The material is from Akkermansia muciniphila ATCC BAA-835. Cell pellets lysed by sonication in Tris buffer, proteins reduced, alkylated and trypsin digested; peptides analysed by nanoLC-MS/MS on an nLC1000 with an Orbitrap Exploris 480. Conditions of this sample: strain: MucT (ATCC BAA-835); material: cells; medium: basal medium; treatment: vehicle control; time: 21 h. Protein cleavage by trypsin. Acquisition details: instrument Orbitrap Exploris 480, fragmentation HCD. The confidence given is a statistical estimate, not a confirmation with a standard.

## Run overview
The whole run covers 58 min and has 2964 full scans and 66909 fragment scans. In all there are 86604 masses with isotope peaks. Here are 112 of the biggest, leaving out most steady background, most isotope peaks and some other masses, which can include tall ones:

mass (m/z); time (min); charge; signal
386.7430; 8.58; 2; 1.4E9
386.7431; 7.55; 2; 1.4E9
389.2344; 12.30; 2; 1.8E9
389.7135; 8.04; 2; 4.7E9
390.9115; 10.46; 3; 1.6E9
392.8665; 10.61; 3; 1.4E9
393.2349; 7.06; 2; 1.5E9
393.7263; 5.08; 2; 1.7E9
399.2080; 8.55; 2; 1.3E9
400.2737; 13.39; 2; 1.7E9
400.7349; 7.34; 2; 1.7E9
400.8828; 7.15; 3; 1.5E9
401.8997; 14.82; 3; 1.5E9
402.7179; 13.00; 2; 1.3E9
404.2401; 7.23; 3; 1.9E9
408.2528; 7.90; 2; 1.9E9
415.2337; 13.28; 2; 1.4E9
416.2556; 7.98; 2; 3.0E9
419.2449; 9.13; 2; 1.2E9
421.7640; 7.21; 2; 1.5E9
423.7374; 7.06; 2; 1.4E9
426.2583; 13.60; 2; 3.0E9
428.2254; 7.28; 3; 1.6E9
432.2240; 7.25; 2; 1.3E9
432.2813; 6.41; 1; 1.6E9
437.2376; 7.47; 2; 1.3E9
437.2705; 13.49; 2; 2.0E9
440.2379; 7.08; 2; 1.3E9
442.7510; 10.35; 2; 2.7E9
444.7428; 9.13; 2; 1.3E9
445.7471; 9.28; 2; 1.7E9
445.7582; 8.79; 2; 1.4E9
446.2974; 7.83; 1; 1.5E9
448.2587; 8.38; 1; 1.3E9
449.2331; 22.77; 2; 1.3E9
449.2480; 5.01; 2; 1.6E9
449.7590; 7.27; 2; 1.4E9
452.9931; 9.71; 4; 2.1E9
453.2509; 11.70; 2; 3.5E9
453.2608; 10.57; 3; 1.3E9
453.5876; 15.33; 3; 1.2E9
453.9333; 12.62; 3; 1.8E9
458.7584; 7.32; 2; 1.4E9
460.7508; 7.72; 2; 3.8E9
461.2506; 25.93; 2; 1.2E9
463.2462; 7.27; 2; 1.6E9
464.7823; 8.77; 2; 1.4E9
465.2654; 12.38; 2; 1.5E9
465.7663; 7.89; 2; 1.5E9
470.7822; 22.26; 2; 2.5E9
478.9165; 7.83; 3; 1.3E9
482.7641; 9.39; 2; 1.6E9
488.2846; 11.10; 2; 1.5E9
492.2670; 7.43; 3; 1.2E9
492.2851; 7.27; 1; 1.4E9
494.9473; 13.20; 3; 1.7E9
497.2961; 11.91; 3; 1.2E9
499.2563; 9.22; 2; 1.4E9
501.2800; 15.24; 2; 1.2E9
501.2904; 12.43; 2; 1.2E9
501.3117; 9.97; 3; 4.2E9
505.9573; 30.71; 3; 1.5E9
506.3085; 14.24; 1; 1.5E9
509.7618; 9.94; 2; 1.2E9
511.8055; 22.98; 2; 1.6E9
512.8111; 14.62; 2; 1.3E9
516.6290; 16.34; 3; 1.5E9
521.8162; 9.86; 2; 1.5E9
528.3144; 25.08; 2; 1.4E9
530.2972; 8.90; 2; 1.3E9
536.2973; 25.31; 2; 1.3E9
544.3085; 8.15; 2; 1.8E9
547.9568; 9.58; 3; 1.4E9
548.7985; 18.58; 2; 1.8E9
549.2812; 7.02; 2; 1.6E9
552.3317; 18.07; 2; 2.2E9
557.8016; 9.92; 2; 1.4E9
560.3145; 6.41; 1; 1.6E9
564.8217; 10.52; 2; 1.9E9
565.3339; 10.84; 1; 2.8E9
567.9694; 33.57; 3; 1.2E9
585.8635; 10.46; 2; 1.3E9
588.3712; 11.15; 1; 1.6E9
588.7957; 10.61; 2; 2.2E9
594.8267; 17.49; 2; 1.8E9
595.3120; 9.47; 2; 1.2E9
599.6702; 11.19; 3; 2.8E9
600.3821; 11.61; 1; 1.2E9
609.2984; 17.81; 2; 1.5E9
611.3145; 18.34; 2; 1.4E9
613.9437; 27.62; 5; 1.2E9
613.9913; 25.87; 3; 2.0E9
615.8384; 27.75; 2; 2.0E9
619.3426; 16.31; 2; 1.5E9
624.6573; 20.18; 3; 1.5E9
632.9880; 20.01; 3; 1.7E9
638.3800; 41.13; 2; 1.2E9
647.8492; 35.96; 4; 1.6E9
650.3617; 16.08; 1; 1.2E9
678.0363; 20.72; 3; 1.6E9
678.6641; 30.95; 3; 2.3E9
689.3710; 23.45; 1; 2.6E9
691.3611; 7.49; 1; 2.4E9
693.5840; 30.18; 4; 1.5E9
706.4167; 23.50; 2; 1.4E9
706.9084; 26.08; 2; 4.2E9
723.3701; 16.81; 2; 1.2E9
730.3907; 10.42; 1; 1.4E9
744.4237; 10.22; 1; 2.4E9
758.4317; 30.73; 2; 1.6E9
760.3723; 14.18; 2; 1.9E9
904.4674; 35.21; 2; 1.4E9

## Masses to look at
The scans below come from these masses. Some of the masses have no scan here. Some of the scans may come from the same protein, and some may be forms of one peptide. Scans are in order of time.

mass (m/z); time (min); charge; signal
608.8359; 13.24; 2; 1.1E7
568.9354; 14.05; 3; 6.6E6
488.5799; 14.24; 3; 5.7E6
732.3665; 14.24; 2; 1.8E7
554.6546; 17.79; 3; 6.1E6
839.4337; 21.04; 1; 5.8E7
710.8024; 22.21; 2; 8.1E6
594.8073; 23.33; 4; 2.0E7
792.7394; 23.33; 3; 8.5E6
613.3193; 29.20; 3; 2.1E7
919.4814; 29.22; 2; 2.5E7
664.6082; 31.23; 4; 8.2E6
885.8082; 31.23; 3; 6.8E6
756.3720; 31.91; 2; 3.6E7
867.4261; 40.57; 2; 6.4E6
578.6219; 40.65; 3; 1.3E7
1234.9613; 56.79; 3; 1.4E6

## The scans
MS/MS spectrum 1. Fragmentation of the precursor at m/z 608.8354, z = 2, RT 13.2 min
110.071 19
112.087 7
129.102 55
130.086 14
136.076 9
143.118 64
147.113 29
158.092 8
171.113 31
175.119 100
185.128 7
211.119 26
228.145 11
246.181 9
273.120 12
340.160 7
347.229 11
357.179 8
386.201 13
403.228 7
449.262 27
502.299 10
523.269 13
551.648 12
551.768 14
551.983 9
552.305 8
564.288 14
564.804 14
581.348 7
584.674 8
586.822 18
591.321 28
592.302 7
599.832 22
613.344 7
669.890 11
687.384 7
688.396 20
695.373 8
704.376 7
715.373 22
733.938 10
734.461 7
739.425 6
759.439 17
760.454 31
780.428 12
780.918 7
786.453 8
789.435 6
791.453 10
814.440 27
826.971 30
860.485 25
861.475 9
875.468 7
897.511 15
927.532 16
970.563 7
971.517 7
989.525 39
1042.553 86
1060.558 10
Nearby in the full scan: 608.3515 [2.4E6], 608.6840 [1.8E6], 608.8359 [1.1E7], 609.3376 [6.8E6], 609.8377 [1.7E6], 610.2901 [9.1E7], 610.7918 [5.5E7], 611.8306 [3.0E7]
Top hit: ARETASVVLDR, 99%
Protein: Tryptophan--tRNA ligase (trpS, B2ULC6)
Fragment annotation:
110.071 19 none
112.087 7 imm R-NH3
129.102 55 none
130.086 14 none
136.076 9 none
143.118 64 none
147.113 29 none
158.092 8 y1-NH3
171.113 31 none
175.119 100 y1
185.128 7 none
211.119 26 b2-NH3
228.145 11 b2
246.181 9 none
273.120 12 y2-NH3
340.160 7 b3-NH3
347.229 11 none
357.179 8 none
386.201 13 y3-NH3
403.228 7 y3
449.262 27 none
502.299 10 y4
523.269 13 none
551.648 12 none
551.768 14 none
551.983 9 none
552.305 8 none
564.288 14 none
564.804 14 y10-NH3(2+)
581.348 7 none
584.674 8 none
586.822 18 none
591.321 28 none
592.302 7 none
599.832 22 p-H2O(2+)
613.344 7 none
669.890 11 none
687.384 7 none
688.396 20 y6
695.373 8 none
704.376 7 none
715.373 22 b7
733.938 10 none
734.461 7 none
739.425 6 none
759.439 17 y7
760.454 31 none
780.428 12 none
780.918 7 none
786.453 8 none
789.435 6 none
791.453 10 none
814.440 27 b8
826.971 30 none
860.485 25 y8
861.475 9 none
875.468 7 none
897.511 15 none
927.532 16 b9
970.563 7 none
971.517 7 y9-H2O
989.525 39 y9
1042.553 86 b10
1060.558 10 none
Probable second peptide in the scan: AVADKLAEKHGGSIVTVK/3 at m/z 608.35, with y1 147.113, b2 171.113, y2 246.181, y3 347.229, b4 357.179, y8 760.454, y9 897.511

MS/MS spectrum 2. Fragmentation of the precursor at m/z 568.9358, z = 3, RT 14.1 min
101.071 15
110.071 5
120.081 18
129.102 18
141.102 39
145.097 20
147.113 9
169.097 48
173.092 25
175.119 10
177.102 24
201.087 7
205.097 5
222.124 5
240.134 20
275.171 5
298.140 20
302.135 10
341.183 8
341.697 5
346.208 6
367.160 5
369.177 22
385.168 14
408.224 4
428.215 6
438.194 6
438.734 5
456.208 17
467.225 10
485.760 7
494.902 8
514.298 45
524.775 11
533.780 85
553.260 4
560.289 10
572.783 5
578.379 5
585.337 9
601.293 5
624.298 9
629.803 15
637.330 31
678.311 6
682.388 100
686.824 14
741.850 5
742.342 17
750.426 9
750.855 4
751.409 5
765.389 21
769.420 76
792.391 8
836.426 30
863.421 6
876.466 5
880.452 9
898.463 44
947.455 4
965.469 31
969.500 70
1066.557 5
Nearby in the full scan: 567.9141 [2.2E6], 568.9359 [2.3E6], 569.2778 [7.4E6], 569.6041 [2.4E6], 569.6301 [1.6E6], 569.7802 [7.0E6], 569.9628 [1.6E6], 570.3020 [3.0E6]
Top hit: GFQNGGC[+71.0371]GYGDFKKR, 40%
Protein: Tryptophan--tRNA ligase (trpS, B2ULC6), if the peptide is right
Fragment annotation:
101.071 15 imm Q
110.071 5 none
120.081 18 imm F
129.102 18 none
141.102 39 none
145.097 20 none
147.113 9 none
169.097 48 none
173.092 25 none
175.119 10 y1
177.102 24 a2
201.087 7 none
205.097 5 b2
222.124 5 none
240.134 20 none
275.171 5 none
298.140 20 none
302.135 10 none
341.183 8 none
341.697 5 none
346.208 6 none
367.160 5 none
369.177 22 none
385.168 14 none
408.224 4 none
428.215 6 none
438.194 6 none
438.734 5 none
456.208 17 none
467.225 10 none
485.760 7 y8(2+)
494.902 8 none
514.298 45 none
524.775 11 none
533.780 85 none
553.260 4 none
560.289 10 none
572.783 5 y9(2+)
578.379 5 y4
585.337 9 none
601.293 5 y10(2+)
624.298 9 none
629.803 15 y11(2+)
637.330 31 none
678.311 6 y12-NH3(2+)
682.388 100 none
686.824 14 y12(2+)
741.850 5 y13-H2O(2+)
742.342 17 y13-NH3(2+)
750.426 9 y6
750.855 4 y13(2+)
751.409 5 none
765.389 21 none
769.420 76 none
792.391 8 none
836.426 30 none
863.421 6 none
876.466 5 none
880.452 9 none
898.463 44 none
947.455 4 none
965.469 31 none
969.500 70 none
1066.557 5 none

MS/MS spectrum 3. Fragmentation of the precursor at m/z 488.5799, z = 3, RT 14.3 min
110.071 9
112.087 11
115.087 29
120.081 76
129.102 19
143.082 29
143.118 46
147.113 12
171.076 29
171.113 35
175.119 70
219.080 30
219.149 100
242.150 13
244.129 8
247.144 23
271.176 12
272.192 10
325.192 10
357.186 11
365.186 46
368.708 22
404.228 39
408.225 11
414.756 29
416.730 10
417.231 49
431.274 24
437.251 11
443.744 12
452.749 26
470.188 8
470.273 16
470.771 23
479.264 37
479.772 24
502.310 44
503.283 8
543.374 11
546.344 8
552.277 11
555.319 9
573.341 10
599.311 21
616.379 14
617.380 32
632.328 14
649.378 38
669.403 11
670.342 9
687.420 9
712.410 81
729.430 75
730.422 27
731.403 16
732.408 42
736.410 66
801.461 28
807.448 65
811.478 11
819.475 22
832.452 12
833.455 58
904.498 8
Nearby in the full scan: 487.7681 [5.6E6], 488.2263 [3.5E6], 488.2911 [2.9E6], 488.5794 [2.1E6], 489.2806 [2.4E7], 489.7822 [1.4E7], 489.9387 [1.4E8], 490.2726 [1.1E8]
Top hit: RAELEANQDYVR, 90%
Protein: Tryptophan--tRNA ligase (trpS, B2ULC6)
Fragment annotation:
110.071 9 none
112.087 11 imm R-NH3
115.087 29 none
120.081 76 none
129.102 19 none
143.082 29 none
143.118 46 none
147.113 12 none
171.076 29 none
171.113 35 none
175.119 70 y1
219.080 30 none
219.149 100 none
242.150 13 none
244.129 8 none
247.144 23 none
271.176 12 none
272.192 10 none
325.192 10 none
357.186 11 b3
365.186 46 none
368.708 22 none
404.228 39 none
408.225 11 none
414.756 29 none
416.730 10 none
417.231 49 none
431.274 24 none
437.251 11 y3
443.744 12 none
452.749 26 none
470.188 8 none
470.273 16 b4
470.771 23 none
479.264 37 none
479.772 24 none
502.310 44 none
503.283 8 none
543.374 11 none
546.344 8 none
552.277 11 y4
555.319 9 none
573.341 10 none
599.311 21 b5
616.379 14 none
617.380 32 none
632.328 14 none
649.378 38 none
669.403 11 none
670.342 9 b6
687.420 9 none
712.410 81 none
729.430 75 none
730.422 27 none
731.403 16 none
732.408 42 none
736.410 66 none
801.461 28 none
807.448 65 none
811.478 11 none
819.475 22 none
832.452 12 none
833.455 58 none
904.498 8 none
Probable second peptide in the scan: GLASFAGAKR/2 at m/z 489.28, with b2 171.113, b3 242.150, y4 431.274, y5 502.310, y6 649.378, y7 736.410, y8 807.448

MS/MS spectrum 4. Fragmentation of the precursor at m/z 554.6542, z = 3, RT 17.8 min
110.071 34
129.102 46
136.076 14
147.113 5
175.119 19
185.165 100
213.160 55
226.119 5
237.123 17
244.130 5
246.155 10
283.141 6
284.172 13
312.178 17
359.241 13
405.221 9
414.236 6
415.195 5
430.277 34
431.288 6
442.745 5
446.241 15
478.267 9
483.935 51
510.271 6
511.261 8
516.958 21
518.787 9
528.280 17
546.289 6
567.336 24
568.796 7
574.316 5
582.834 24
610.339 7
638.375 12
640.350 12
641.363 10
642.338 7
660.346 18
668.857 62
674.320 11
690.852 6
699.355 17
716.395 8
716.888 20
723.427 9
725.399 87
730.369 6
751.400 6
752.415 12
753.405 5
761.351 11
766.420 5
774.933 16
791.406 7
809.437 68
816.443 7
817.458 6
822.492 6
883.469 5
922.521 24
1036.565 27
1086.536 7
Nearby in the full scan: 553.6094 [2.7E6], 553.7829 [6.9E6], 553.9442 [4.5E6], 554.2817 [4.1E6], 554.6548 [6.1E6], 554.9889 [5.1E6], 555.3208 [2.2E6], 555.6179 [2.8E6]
Top hit: IVIGDKNIGNAHAIAR, 99%
Protein: Short-chain dehydrogenase/reductase SDR (Amuc_1001, B2UQU3)
Fragment annotation:
110.071 34 imm H
129.102 46 none
136.076 14 none
147.113 5 none
175.119 19 y1
185.165 100 a2
213.160 55 b2
226.119 5 none
237.123 17 none
244.130 5 internal-DK
246.155 10 y2
283.141 6 none
284.172 13 y5(2+)
312.178 17 none
359.241 13 y3
405.221 9 y8(2+)
414.236 6 internal-IGDK
415.195 5 internal-GDKN
430.277 34 y4
431.288 6 none
442.745 5 none
446.241 15 y13(3+)
478.267 9 none
483.935 51 y14(3+)
510.271 6 y10-NH3(2+)
511.261 8 none
516.958 21 y15(3+)
518.787 9 y10(2+)
528.280 17 none
546.289 6 none
567.336 24 y5
568.796 7 none
574.316 5 y11-NH3(2+)
582.834 24 y11(2+)
610.339 7 none
638.375 12 y6
640.350 12 y12(2+)
641.363 10 none
642.338 7 none
660.346 18 y13-NH3(2+)
668.857 62 y13(2+)
674.320 11 none
690.852 6 none
699.355 17 none
716.395 8 y14-H2O(2+)
716.888 20 y14-NH3(2+)
723.427 9 none
725.399 87 y14(2+)
730.369 6 none
751.400 6 none
752.415 12 y7
753.405 5 none
761.351 11 none
766.420 5 y15-NH3(2+)
774.933 16 y15(2+)
791.406 7 none
809.437 68 y8
816.443 7 none
817.458 6 none
822.492 6 none
883.469 5 none
922.521 24 y9
1036.565 27 y10
1086.536 7 none

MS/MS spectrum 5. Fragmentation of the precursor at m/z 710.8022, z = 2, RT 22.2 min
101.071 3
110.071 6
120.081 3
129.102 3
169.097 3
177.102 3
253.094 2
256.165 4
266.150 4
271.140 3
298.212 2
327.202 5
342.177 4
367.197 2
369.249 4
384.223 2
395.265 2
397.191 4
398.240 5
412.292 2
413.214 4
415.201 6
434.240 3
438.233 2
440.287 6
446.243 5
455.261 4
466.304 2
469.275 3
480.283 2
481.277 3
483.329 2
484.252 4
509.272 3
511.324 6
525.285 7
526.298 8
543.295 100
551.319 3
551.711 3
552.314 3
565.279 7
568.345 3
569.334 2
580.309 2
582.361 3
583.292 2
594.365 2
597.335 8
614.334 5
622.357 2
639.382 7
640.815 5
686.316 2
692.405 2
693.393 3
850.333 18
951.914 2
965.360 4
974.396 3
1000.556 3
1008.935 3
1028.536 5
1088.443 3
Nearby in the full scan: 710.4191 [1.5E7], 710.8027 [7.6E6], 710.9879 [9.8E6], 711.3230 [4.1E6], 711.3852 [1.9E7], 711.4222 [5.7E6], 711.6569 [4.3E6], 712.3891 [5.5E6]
Top hit: none found

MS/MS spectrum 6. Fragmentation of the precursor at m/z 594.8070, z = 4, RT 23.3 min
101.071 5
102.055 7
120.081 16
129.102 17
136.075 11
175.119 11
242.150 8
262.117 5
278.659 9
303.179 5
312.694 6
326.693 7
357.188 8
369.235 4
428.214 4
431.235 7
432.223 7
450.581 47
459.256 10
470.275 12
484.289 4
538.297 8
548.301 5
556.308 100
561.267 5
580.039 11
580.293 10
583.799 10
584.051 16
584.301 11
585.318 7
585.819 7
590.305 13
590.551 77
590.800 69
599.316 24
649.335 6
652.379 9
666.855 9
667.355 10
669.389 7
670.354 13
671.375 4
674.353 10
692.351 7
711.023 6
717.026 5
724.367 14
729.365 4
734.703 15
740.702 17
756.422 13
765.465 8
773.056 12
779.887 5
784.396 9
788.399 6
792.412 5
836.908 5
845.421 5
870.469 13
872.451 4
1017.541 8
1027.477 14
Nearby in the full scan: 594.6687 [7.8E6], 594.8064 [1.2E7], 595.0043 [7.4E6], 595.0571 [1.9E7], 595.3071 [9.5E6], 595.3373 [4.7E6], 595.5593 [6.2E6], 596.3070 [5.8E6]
Against scan 3, this peptide measures about 912.48 Da heavier. Recurring here: that scan's b3, b4, b5, b6 and y1.
Top hit: RAELEANQDYVRRTLEEGAR, 99%
Protein: Tryptophan--tRNA ligase (trpS, B2ULC6)
Fragment annotation:
101.071 5 imm Q
102.055 7 imm E
120.081 16 none
129.102 17 none
136.075 11 imm Y
175.119 11 y1
242.150 8 none
262.117 5 none
278.659 9 none
303.179 5 y3
312.694 6 none
326.693 7 none
357.188 8 b3
369.235 4 none
428.214 4 internal-LEAN
431.235 7 none
432.223 7 y4
450.581 47 y11(3+)
459.256 10 none
470.275 12 b4
484.289 4 none
538.297 8 none
548.301 5 none
556.308 100 none
561.267 5 y5
580.039 11 none
580.293 10 none
583.799 10 none
584.051 16 none
584.301 11 none
585.318 7 y10-NH3(2+)
585.819 7 y10-NH3(2+)+i
590.305 13 p-H2O(4+)
590.551 77 p-NH3(4+)
590.800 69 p-NH3(4+)+i
599.316 24 b5
649.335 6 none
652.379 9 none
666.855 9 y11-NH3(2+)
667.355 10 y11-NH3(2+)+i
669.389 7 none
670.354 13 b6
671.375 4 none
674.353 10 y6
692.351 7 none
711.023 6 b18(3+)
717.026 5 y18(3+)
724.367 14 y12-NH3(2+)
729.365 4 none
734.703 15 b19(3+)
740.702 17 y19(3+)
756.422 13 none
765.465 8 none
773.056 12 none
779.887 5 none
784.396 9 b7
788.399 6 y13-NH3(2+)
792.412 5 b13-H2O(2+)
836.908 5 none
845.421 5 y14-NH3(2+)
870.469 13 none
872.451 4 none
1017.541 8 none
1027.477 14 b9
Probable second peptide in the scan: IQKNPALFNSLPPSQK/3 at m/z 594.67, with b2 242.150, y4 459.256, b4 484.289, y5 556.308, b6 652.379, y7 756.422, b7 765.465, y8 870.469, y9 1017.541

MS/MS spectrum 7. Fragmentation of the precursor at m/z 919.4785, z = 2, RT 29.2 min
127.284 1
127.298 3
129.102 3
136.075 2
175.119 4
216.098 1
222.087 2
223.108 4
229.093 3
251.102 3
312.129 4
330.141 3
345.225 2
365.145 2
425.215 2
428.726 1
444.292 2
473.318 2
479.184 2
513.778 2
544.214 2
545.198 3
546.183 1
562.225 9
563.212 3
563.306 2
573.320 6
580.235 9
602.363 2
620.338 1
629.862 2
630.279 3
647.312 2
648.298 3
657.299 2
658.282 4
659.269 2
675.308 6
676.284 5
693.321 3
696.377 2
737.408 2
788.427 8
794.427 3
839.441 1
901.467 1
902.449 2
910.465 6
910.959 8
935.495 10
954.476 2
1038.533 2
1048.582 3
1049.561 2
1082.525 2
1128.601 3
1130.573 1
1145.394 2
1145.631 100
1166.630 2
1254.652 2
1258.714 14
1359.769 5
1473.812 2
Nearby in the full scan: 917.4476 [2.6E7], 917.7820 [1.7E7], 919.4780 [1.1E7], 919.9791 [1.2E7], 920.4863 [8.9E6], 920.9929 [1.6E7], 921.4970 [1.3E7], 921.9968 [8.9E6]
Top hit: SYNNTLPIFGEEKAVR, 99%
Protein: Tryptophan--tRNA ligase (trpS, B2ULC6)
Fragment annotation:
127.284 1 none
127.298 3 none
129.102 3 none
136.075 2 imm Y
175.119 4 y1
216.098 1 internal-NT
222.087 2 none
223.108 4 a2
229.093 3 internal-NN
251.102 3 b2
312.129 4 internal-NNT-H2O
330.141 3 internal-NNT
345.225 2 y3
365.145 2 b3
425.215 2 none
428.726 1 none
444.292 2 none
473.318 2 y4
479.184 2 b4
513.778 2 none
544.214 2 none
545.198 3 none
546.183 1 none
562.225 9 b5-H2O
563.212 3 b5-NH3
563.306 2 none
573.320 6 y10(2+)
580.235 9 b5
602.363 2 y5
620.338 1 none
629.862 2 y11(2+)
630.279 3 none
647.312 2 none
648.298 3 none
657.299 2 none
658.282 4 none
659.269 2 none
675.308 6 b6-H2O
676.284 5 none
693.321 3 b6
696.377 2 none
737.408 2 y13(2+)
788.427 8 y7
794.427 3 y14(2+)
839.441 1 none
901.467 1 none
902.449 2 none
910.465 6 p-H2O(2+)
910.959 8 p-NH3(2+)
935.495 10 y8
954.476 2 none
1038.533 2 none
1048.582 3 y9
1049.561 2 none
1082.525 2 none
1128.601 3 y10-NH3
1130.573 1 none
1145.394 2 none
1145.631 100 y10
1166.630 2 none
1254.652 2 none
1258.714 14 y11
1359.769 5 y12
1473.812 2 y13

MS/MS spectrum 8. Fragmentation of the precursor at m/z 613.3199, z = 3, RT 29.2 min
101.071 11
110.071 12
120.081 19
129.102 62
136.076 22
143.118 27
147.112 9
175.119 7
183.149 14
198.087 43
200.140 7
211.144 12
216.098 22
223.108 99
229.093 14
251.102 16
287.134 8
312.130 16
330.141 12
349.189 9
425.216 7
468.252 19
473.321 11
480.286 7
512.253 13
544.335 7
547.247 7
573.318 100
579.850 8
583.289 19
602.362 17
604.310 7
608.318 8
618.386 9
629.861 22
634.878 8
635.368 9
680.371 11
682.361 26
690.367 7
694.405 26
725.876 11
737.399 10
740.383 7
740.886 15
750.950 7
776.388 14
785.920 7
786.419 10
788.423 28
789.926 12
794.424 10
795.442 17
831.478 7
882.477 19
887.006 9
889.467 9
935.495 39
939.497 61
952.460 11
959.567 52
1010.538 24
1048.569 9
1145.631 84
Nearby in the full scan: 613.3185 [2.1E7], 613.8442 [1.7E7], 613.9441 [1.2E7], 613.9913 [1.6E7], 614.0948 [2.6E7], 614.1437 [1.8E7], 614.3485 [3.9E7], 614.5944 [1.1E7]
The same neutral mass as scan 7, in a different charge state and at about the same time. Shared peaks include that scan's y7, y8, y9, y10, y10(2+), y11(2+), y13(2+) and y14(2+).
Top hit: SYNNTLPIFGEEKAVR, 99%
Protein: Tryptophan--tRNA ligase (trpS, B2ULC6)
Fragment annotation:
101.071 11 none
110.071 12 none
120.081 19 imm F
129.102 62 none
136.076 22 imm Y
143.118 27 none
147.112 9 none
175.119 7 y1
183.149 14 internal-LP-CO
198.087 43 internal-NT-H2O
200.140 7 internal-KA
211.144 12 internal-LP
216.098 22 internal-NT
223.108 99 a2
229.093 14 internal-NN
251.102 16 b2
287.134 8 none
312.130 16 internal-NNT-H2O
330.141 12 internal-NNT
349.189 9 none
425.216 7 none
468.252 19 y8(2+)
473.321 11 y4
480.286 7 none
512.253 13 none
544.335 7 none
547.247 7 none
573.318 100 y10(2+)
579.850 8 none
583.289 19 none
602.362 17 y5
604.310 7 none
608.318 8 none
618.386 9 none
629.861 22 y11(2+)
634.878 8 none
635.368 9 none
680.371 11 none
682.361 26 none
690.367 7 none
694.405 26 none
725.876 11 none
737.399 10 y13(2+)
740.383 7 none
740.886 15 none
750.950 7 none
776.388 14 none
785.920 7 y14-NH3(2+)
786.419 10 y14-NH3(2+)+i
788.423 28 y7
789.926 12 none
794.424 10 y14(2+)
795.442 17 none
831.478 7 none
882.477 19 none
887.006 9 none
889.467 9 none
935.495 39 y8
939.497 61 none
952.460 11 none
959.567 52 none
1010.538 24 none
1048.569 9 y9
1145.631 84 y10

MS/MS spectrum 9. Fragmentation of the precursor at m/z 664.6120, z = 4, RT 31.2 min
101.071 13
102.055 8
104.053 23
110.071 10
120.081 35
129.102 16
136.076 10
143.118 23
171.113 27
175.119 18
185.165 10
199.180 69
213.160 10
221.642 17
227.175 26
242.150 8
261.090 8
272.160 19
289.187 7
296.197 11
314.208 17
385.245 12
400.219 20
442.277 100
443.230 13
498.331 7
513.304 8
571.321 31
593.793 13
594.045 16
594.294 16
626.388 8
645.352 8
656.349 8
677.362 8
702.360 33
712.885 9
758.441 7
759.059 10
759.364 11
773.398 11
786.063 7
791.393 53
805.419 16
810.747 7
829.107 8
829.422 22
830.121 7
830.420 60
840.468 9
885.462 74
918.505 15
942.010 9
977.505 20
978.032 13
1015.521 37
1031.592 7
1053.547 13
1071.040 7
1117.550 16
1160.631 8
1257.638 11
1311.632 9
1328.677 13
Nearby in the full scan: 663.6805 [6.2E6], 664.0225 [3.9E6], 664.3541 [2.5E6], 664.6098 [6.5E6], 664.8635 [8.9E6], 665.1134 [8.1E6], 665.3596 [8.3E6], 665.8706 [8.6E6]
Top hit: IITGLQPSGKLHVGNYFGAMEPAVR, 90%
Protein: Tryptophan--tRNA ligase (trpS, B2ULC6)
Fragment annotation:
101.071 13 imm Q
102.055 8 imm E
104.053 23 imm M
110.071 10 imm H
120.081 35 imm F
129.102 16 none
136.076 10 imm Y
143.118 23 internal-GL-CO
171.113 27 internal-GL
175.119 18 y1
185.165 10 none
199.180 69 a2
213.160 10 none
221.642 17 y4(2+)
227.175 26 b2
242.150 8 internal-LQ
261.090 8 internal-ME
272.160 19 internal-ITG
289.187 7 none
296.197 11 none
314.208 17 none
385.245 12 b4
400.219 20 internal-TGLQ
442.277 100 y4
443.230 13 none
498.331 7 b5
513.304 8 none
571.321 31 y5
593.793 13 none
594.045 16 none
594.294 16 none
626.388 8 b6
645.352 8 none
656.349 8 none
677.362 8 none
702.360 33 y6
712.885 9 none
758.441 7 b15(2+)
759.059 10 none
759.364 11 none
773.398 11 y7
786.063 7 none
791.393 53 none
805.419 16 none
810.747 7 none
829.107 8 none
829.422 22 none
830.121 7 none
830.420 60 y8
840.468 9 none
885.462 74 none
918.505 15 none
942.010 9 b18(2+)
977.505 20 none
978.032 13 none
1015.521 37 y19(2+)
1031.592 7 none
1053.547 13 none
1071.040 7 y20-NH3(2+)
1117.550 16 none
1160.631 8 none
1257.638 11 none
1311.632 9 none
1328.677 13 none

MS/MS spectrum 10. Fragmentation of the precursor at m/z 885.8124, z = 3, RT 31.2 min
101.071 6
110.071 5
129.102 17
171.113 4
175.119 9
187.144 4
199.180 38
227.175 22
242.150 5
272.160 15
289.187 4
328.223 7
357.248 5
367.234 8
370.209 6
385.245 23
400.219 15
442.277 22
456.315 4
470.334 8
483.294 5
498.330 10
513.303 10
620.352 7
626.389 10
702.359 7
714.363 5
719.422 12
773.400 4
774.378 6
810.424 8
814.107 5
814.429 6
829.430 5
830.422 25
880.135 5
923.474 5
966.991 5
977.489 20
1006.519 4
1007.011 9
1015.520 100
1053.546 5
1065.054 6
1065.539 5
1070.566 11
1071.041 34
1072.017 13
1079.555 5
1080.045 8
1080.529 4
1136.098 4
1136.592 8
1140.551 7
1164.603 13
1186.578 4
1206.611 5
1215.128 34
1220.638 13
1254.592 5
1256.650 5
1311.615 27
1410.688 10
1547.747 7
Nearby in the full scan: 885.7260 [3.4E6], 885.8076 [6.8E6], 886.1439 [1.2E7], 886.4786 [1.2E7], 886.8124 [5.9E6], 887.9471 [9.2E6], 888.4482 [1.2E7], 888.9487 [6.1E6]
The same neutral mass as scan 9, at another charge and at about the same time. Recurring here: that scan's b5, b6, y1, y4, y6, y7, y8 and y19(2+).
Top hit: IITGLQPSGKLHVGNYFGAMEPAVR, 99%
Protein: Tryptophan--tRNA ligase (trpS, B2ULC6)
Fragment annotation:
101.071 6 imm Q
110.071 5 imm H
129.102 17 none
171.113 4 internal-GL
175.119 9 y1
187.144 4 none
199.180 38 a2
227.175 22 b2
242.150 5 internal-LQ
272.160 15 internal-ITG
289.187 4 none
328.223 7 b3
357.248 5 a4
367.234 8 b4-H2O
370.209 6 internal-PSGK
385.245 23 b4
400.219 15 internal-TGLQ
442.277 22 y4
456.315 4 none
470.334 8 a5
483.294 5 internal-PSGKL
498.330 10 b5
513.303 10 none
620.352 7 internal-PSGKLH
626.389 10 b6
702.359 7 y6
714.363 5 none
719.422 12 none
773.400 4 y7
774.378 6 y14(2+)
810.424 8 y23(3+)
814.107 5 none
814.429 6 none
829.430 5 none
830.422 25 y8
880.135 5 p-NH3(3+)
923.474 5 y17(2+)
966.991 5 y18(2+)
977.489 20 y9
1006.519 4 y19-H2O(2+)
1007.011 9 y19-NH3(2+)
1015.520 100 y19(2+)
1053.546 5 none
1065.054 6 none
1065.539 5 none
1070.566 11 none
1071.041 34 y20-NH3(2+)
1072.017 13 none
1079.555 5 y20(2+)
1080.045 8 none
1080.529 4 none
1136.098 4 y21(2+)
1136.592 8 y21(2+)+i
1140.551 7 y10
1164.603 13 y22(2+)
1186.578 4 none
1206.611 5 y23-NH3(2+)
1215.128 34 y23(2+)
1220.638 13 none
1254.592 5 y11
1256.650 5 none
1311.615 27 y12
1410.688 10 y13
1547.747 7 y14

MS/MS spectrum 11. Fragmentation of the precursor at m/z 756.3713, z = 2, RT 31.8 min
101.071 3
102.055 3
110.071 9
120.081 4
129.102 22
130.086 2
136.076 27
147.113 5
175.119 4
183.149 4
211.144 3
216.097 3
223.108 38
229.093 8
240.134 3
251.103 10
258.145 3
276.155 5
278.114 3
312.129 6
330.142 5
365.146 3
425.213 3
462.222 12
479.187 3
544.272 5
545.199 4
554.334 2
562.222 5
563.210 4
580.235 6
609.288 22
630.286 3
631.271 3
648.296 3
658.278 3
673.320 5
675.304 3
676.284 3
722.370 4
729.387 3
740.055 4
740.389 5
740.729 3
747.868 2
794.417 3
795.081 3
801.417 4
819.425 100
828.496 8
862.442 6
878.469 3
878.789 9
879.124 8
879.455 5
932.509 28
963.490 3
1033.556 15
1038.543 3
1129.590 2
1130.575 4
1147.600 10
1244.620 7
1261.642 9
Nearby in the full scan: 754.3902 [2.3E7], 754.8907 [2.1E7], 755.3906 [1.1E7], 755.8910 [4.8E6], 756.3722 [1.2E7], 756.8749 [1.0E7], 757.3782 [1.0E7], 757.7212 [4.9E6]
Compared with scan 8, the neutral mass is about 326.21 Da lighter. The peaks in common include scan 8's b2. Moved by the same mass: that scan's y4 to 147.113 (y1 here), y5 to 276.155 (y2 here), y7 to 462.222 (y4 here), y8 to 609.288 (y5 here), y9 to 722.370 (y6 here).
Top hit: SYNNTLPIFGEEK, 99%
Protein: Tryptophan--tRNA ligase (trpS, B2ULC6)
Fragment annotation:
101.071 3 none
102.055 3 imm E
110.071 9 none
120.081 4 imm F
129.102 22 y1-H2O
130.086 2 y1-NH3
136.076 27 imm Y
147.113 5 y1
175.119 4 none
183.149 4 internal-LP-CO
211.144 3 internal-LP
216.097 3 internal-NT
223.108 38 a2
229.093 8 internal-NN
240.134 3 none
251.103 10 b2
258.145 3 y2-H2O
276.155 5 y2
278.114 3 internal-YN
312.129 6 internal-NNT-H2O
330.142 5 internal-NNT
365.146 3 b3
425.213 3 none
462.222 12 y4
479.187 3 b4
544.272 5 none
545.199 4 none
554.334 2 none
562.222 5 b5-H2O
563.210 4 b5-NH3
580.235 6 b5
609.288 22 y5
630.286 3 none
631.271 3 none
648.296 3 none
658.278 3 none
673.320 5 internal-PIFGEE
675.304 3 b6-H2O
676.284 3 none
722.370 4 y6
729.387 3 none
740.055 4 none
740.389 5 none
740.729 3 none
747.868 2 none
794.417 3 none
795.081 3 none
801.417 4 y7-H2O
819.425 100 y7
828.496 8 none
862.442 6 none
878.469 3 none
878.789 9 none
879.124 8 none
879.455 5 none
932.509 28 y8
963.490 3 none
1033.556 15 y9
1038.543 3 none
1129.590 2 y10-H2O
1130.575 4 y10-NH3
1147.600 10 y10
1244.620 7 y11-NH3
1261.642 9 y11

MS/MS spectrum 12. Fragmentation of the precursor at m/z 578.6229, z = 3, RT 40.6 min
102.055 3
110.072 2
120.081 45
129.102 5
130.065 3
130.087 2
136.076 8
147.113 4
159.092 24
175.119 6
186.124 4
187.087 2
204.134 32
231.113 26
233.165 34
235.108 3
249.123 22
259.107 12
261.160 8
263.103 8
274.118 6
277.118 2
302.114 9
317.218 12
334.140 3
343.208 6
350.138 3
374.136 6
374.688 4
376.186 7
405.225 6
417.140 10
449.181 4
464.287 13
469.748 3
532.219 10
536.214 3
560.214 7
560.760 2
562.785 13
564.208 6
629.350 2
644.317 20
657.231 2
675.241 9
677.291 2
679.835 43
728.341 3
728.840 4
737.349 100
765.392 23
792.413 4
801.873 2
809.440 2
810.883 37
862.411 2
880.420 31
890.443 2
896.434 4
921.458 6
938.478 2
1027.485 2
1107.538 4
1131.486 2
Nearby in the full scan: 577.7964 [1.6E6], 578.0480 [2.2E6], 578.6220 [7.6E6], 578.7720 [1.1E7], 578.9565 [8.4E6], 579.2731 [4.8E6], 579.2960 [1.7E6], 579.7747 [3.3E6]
Top hit: LFDAYWEYFRPAR, 99%
Protein: Tryptophan--tRNA ligase (trpS, B2ULC6)
Fragment annotation:
102.055 3 imm E
110.072 2 none
120.081 45 imm F
129.102 5 none
130.065 3 none
130.087 2 none
136.076 8 imm Y
147.113 4 none
159.092 24 imm W
175.119 6 y1
186.124 4 none
187.087 2 none
204.134 32 none
231.113 26 none
233.165 34 a2
235.108 3 internal-AY
249.123 22 none
259.107 12 none
261.160 8 b2
263.103 8 internal-FD
274.118 6 none
277.118 2 none
302.114 9 none
317.218 12 none
334.140 3 internal-FDA
343.208 6 y3
350.138 3 none
374.136 6 none
374.688 4 none
376.186 7 b3
405.225 6 y6(2+)
417.140 10 none
449.181 4 none
464.287 13 none
469.748 3 y7(2+)
532.219 10 none
536.214 3 internal-DAYW
560.214 7 none
560.760 2 none
562.785 13 y8(2+)
564.208 6 none
629.350 2 y5-NH3
644.317 20 y9(2+)
657.231 2 none
675.241 9 none
677.291 2 none
679.835 43 y10(2+)
728.341 3 y11-H2O(2+)
728.840 4 y11-NH3(2+)
737.349 100 y11(2+)
765.392 23 none
792.413 4 y6-NH3
801.873 2 y12-H2O(2+)
809.440 2 y6
810.883 37 y12(2+)
862.411 2 none
880.420 31 none
890.443 2 none
896.434 4 none
921.458 6 y7-NH3
938.478 2 y7
1027.485 2 none
1107.538 4 y8-NH3
1131.486 2 none
Probable second peptide in the scan: EFDWDFIGK/2 at m/z 578.77, with y1 147.113, y2 204.134, b2 277.118, y3 317.218, y4 464.287, y6 765.392, y7 880.420, y8 1027.485

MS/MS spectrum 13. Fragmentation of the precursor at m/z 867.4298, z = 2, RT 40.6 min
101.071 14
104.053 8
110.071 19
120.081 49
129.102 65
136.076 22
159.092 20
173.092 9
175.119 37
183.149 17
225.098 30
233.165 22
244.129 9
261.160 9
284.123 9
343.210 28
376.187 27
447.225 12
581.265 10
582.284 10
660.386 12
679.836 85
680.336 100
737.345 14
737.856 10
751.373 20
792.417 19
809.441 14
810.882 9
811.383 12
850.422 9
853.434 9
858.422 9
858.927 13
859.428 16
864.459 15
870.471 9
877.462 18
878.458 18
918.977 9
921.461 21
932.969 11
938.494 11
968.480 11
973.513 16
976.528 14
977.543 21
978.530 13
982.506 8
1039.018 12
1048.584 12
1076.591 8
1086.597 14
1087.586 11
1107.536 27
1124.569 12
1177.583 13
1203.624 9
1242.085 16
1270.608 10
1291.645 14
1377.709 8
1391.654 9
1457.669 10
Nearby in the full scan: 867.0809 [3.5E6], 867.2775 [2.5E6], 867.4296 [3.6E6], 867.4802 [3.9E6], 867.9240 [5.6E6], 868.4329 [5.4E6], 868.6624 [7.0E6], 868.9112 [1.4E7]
Same neutral mass as scan 12, in a different charge state and at about the same time. Shared peaks include that scan's b3, y1, y3, y6, y7, y10(2+), y11(2+) and y12(2+).
Top hit: LFDAYWEYFRPAR, 99%
Protein: Tryptophan--tRNA ligase (trpS, B2ULC6)
Fragment annotation:
101.071 14 none
104.053 8 none
110.071 19 none
120.081 49 imm F
129.102 65 none
136.076 22 imm Y
159.092 20 imm W
173.092 9 none
175.119 37 y1
183.149 17 none
225.098 30 none
233.165 22 a2
244.129 9 none
261.160 9 b2
284.123 9 none
343.210 28 y3
376.187 27 b3
447.225 12 b4
581.265 10 none
582.284 10 none
660.386 12 none
679.836 85 y10(2+)
680.336 100 y10(2+)+i
737.345 14 y11(2+)
737.856 10 none
751.373 20 none
792.417 19 y6-NH3
809.441 14 y6
810.882 9 y12(2+)
811.383 12 y12(2+)+i
850.422 9 none
853.434 9 none
858.422 9 p-H2O(2+)
858.927 13 p-H2O(2+)+i
859.428 16 p-H2O(2+)+2i
864.459 15 none
870.471 9 none
877.462 18 none
878.458 18 none
918.977 9 none
921.461 21 y7-NH3
932.969 11 none
938.494 11 y7
968.480 11 none
973.513 16 none
976.528 14 none
977.543 21 none
978.530 13 none
982.506 8 none
1039.018 12 none
1048.584 12 none
1076.591 8 none
1086.597 14 none
1087.586 11 none
1107.536 27 y8-NH3
1124.569 12 y8
1177.583 13 none
1203.624 9 none
1242.085 16 none
1270.608 10 y9-NH3
1291.645 14 none
1377.709 8 none
1391.654 9 b10
1457.669 10 none

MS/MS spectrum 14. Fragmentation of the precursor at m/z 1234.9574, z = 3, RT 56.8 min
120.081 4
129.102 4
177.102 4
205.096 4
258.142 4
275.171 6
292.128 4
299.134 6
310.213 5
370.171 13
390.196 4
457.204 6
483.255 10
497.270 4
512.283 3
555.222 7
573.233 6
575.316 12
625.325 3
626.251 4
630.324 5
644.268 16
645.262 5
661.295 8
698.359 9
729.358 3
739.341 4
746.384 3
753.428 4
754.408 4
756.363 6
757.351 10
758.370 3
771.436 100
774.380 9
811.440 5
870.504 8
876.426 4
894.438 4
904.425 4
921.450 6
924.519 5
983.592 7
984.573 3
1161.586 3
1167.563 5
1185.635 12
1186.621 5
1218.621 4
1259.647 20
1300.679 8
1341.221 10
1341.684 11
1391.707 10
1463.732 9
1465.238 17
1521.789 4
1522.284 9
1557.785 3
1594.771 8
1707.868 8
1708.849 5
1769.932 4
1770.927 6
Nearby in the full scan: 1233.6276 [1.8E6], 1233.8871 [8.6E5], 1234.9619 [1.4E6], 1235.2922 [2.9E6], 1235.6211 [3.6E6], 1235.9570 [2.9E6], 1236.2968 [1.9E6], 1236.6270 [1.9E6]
Top hit: GFSPSNALFTYPVLMAADILMYDSDLVPVGKDQK, 99%
Protein: Tryptophan--tRNA ligase (trpS, B2ULC6)
Fragment annotation:
120.081 4 imm F
129.102 4 y1-H2O
177.102 4 a2
205.096 4 b2
258.142 4 y2-NH3
275.171 6 y2
292.128 4 b3
299.134 6 internal-PSN
310.213 5 internal-PVL
370.171 13 internal-PSNA
390.196 4 y3
457.204 6 none
483.255 10 internal-PSNAL
497.270 4 internal-PVGKD
512.283 3 none
555.222 7 none
573.233 6 b6-NH3
575.316 12 y5
625.325 3 internal-PVGKDQ
626.251 4 none
630.324 5 internal-PSNALF
644.268 16 b7-NH3
645.262 5 none
661.295 8 b7
698.359 9 none
729.358 3 none
739.341 4 none
746.384 3 a8
753.428 4 y7-H2O
754.408 4 y7-NH3
756.363 6 b8-H2O
757.351 10 b8-NH3
758.370 3 none
771.436 100 y7
774.380 9 b8
811.440 5 none
870.504 8 y8
876.426 4 none
894.438 4 none
904.425 4 b9-NH3
921.450 6 b9
924.519 5 none
983.592 7 y9
984.573 3 none
1161.586 3 y21(2+)
1167.563 5 b11-H2O
1185.635 12 y11
1186.621 5 none
1218.621 4 none
1259.647 20 y23(2+)
1300.679 8 y12
1341.221 10 none
1341.684 11 none
1391.707 10 y25(2+)
1463.732 9 y13
1465.238 17 y26(2+)
1521.789 4 y27(2+)
1522.284 9 y27(2+)+i
1557.785 3 none
1594.771 8 y14
1707.868 8 y15
1708.849 5 none
1769.932 4 none
1770.927 6 none

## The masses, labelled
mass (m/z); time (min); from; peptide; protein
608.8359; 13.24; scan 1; ARETASVVLDR; trpS
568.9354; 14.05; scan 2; GFQNGGC[+71.0371]GYGDFKKR (only a guess); trpS, if the peptide is right
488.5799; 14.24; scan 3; RAELEANQDYVR; trpS
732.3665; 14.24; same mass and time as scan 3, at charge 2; RAELEANQDYVR; trpS
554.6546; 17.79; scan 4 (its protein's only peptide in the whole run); IVIGDKNIGNAHAIAR; Short-chain dehydrogenase/reductase SDR (B2UQU3) (rests on one peptide)
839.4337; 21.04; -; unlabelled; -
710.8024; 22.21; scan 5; unlabelled; -
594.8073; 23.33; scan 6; RAELEANQDYVRRTLEEGAR; trpS
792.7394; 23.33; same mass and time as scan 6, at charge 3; RAELEANQDYVRRTLEEGAR; trpS
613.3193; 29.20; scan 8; SYNNTLPIFGEEKAVR; trpS
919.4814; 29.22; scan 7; SYNNTLPIFGEEKAVR; trpS
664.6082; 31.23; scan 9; IITGLQPSGKLHVGNYFGAMEPAVR; trpS
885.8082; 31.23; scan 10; IITGLQPSGKLHVGNYFGAMEPAVR; trpS
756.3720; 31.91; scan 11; SYNNTLPIFGEEK; trpS
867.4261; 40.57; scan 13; LFDAYWEYFRPAR; trpS
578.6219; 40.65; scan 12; LFDAYWEYFRPAR; trpS
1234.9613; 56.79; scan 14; GFSPSNALFTYPVLMAADILMYDSDLVPVGKDQK; trpS

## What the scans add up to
- Scans 1, 3, 6, 7, 8, 9, 10, 11, 12, 13 and 14: 8 peptides of Tryptophan--tRNA ligase (trpS, B2ULC6). These scans cover residues 3-27, 114-147, 194-209, 267-279, 282-301 and 303-313 of its 321 residues. Scan 2 may belong here too.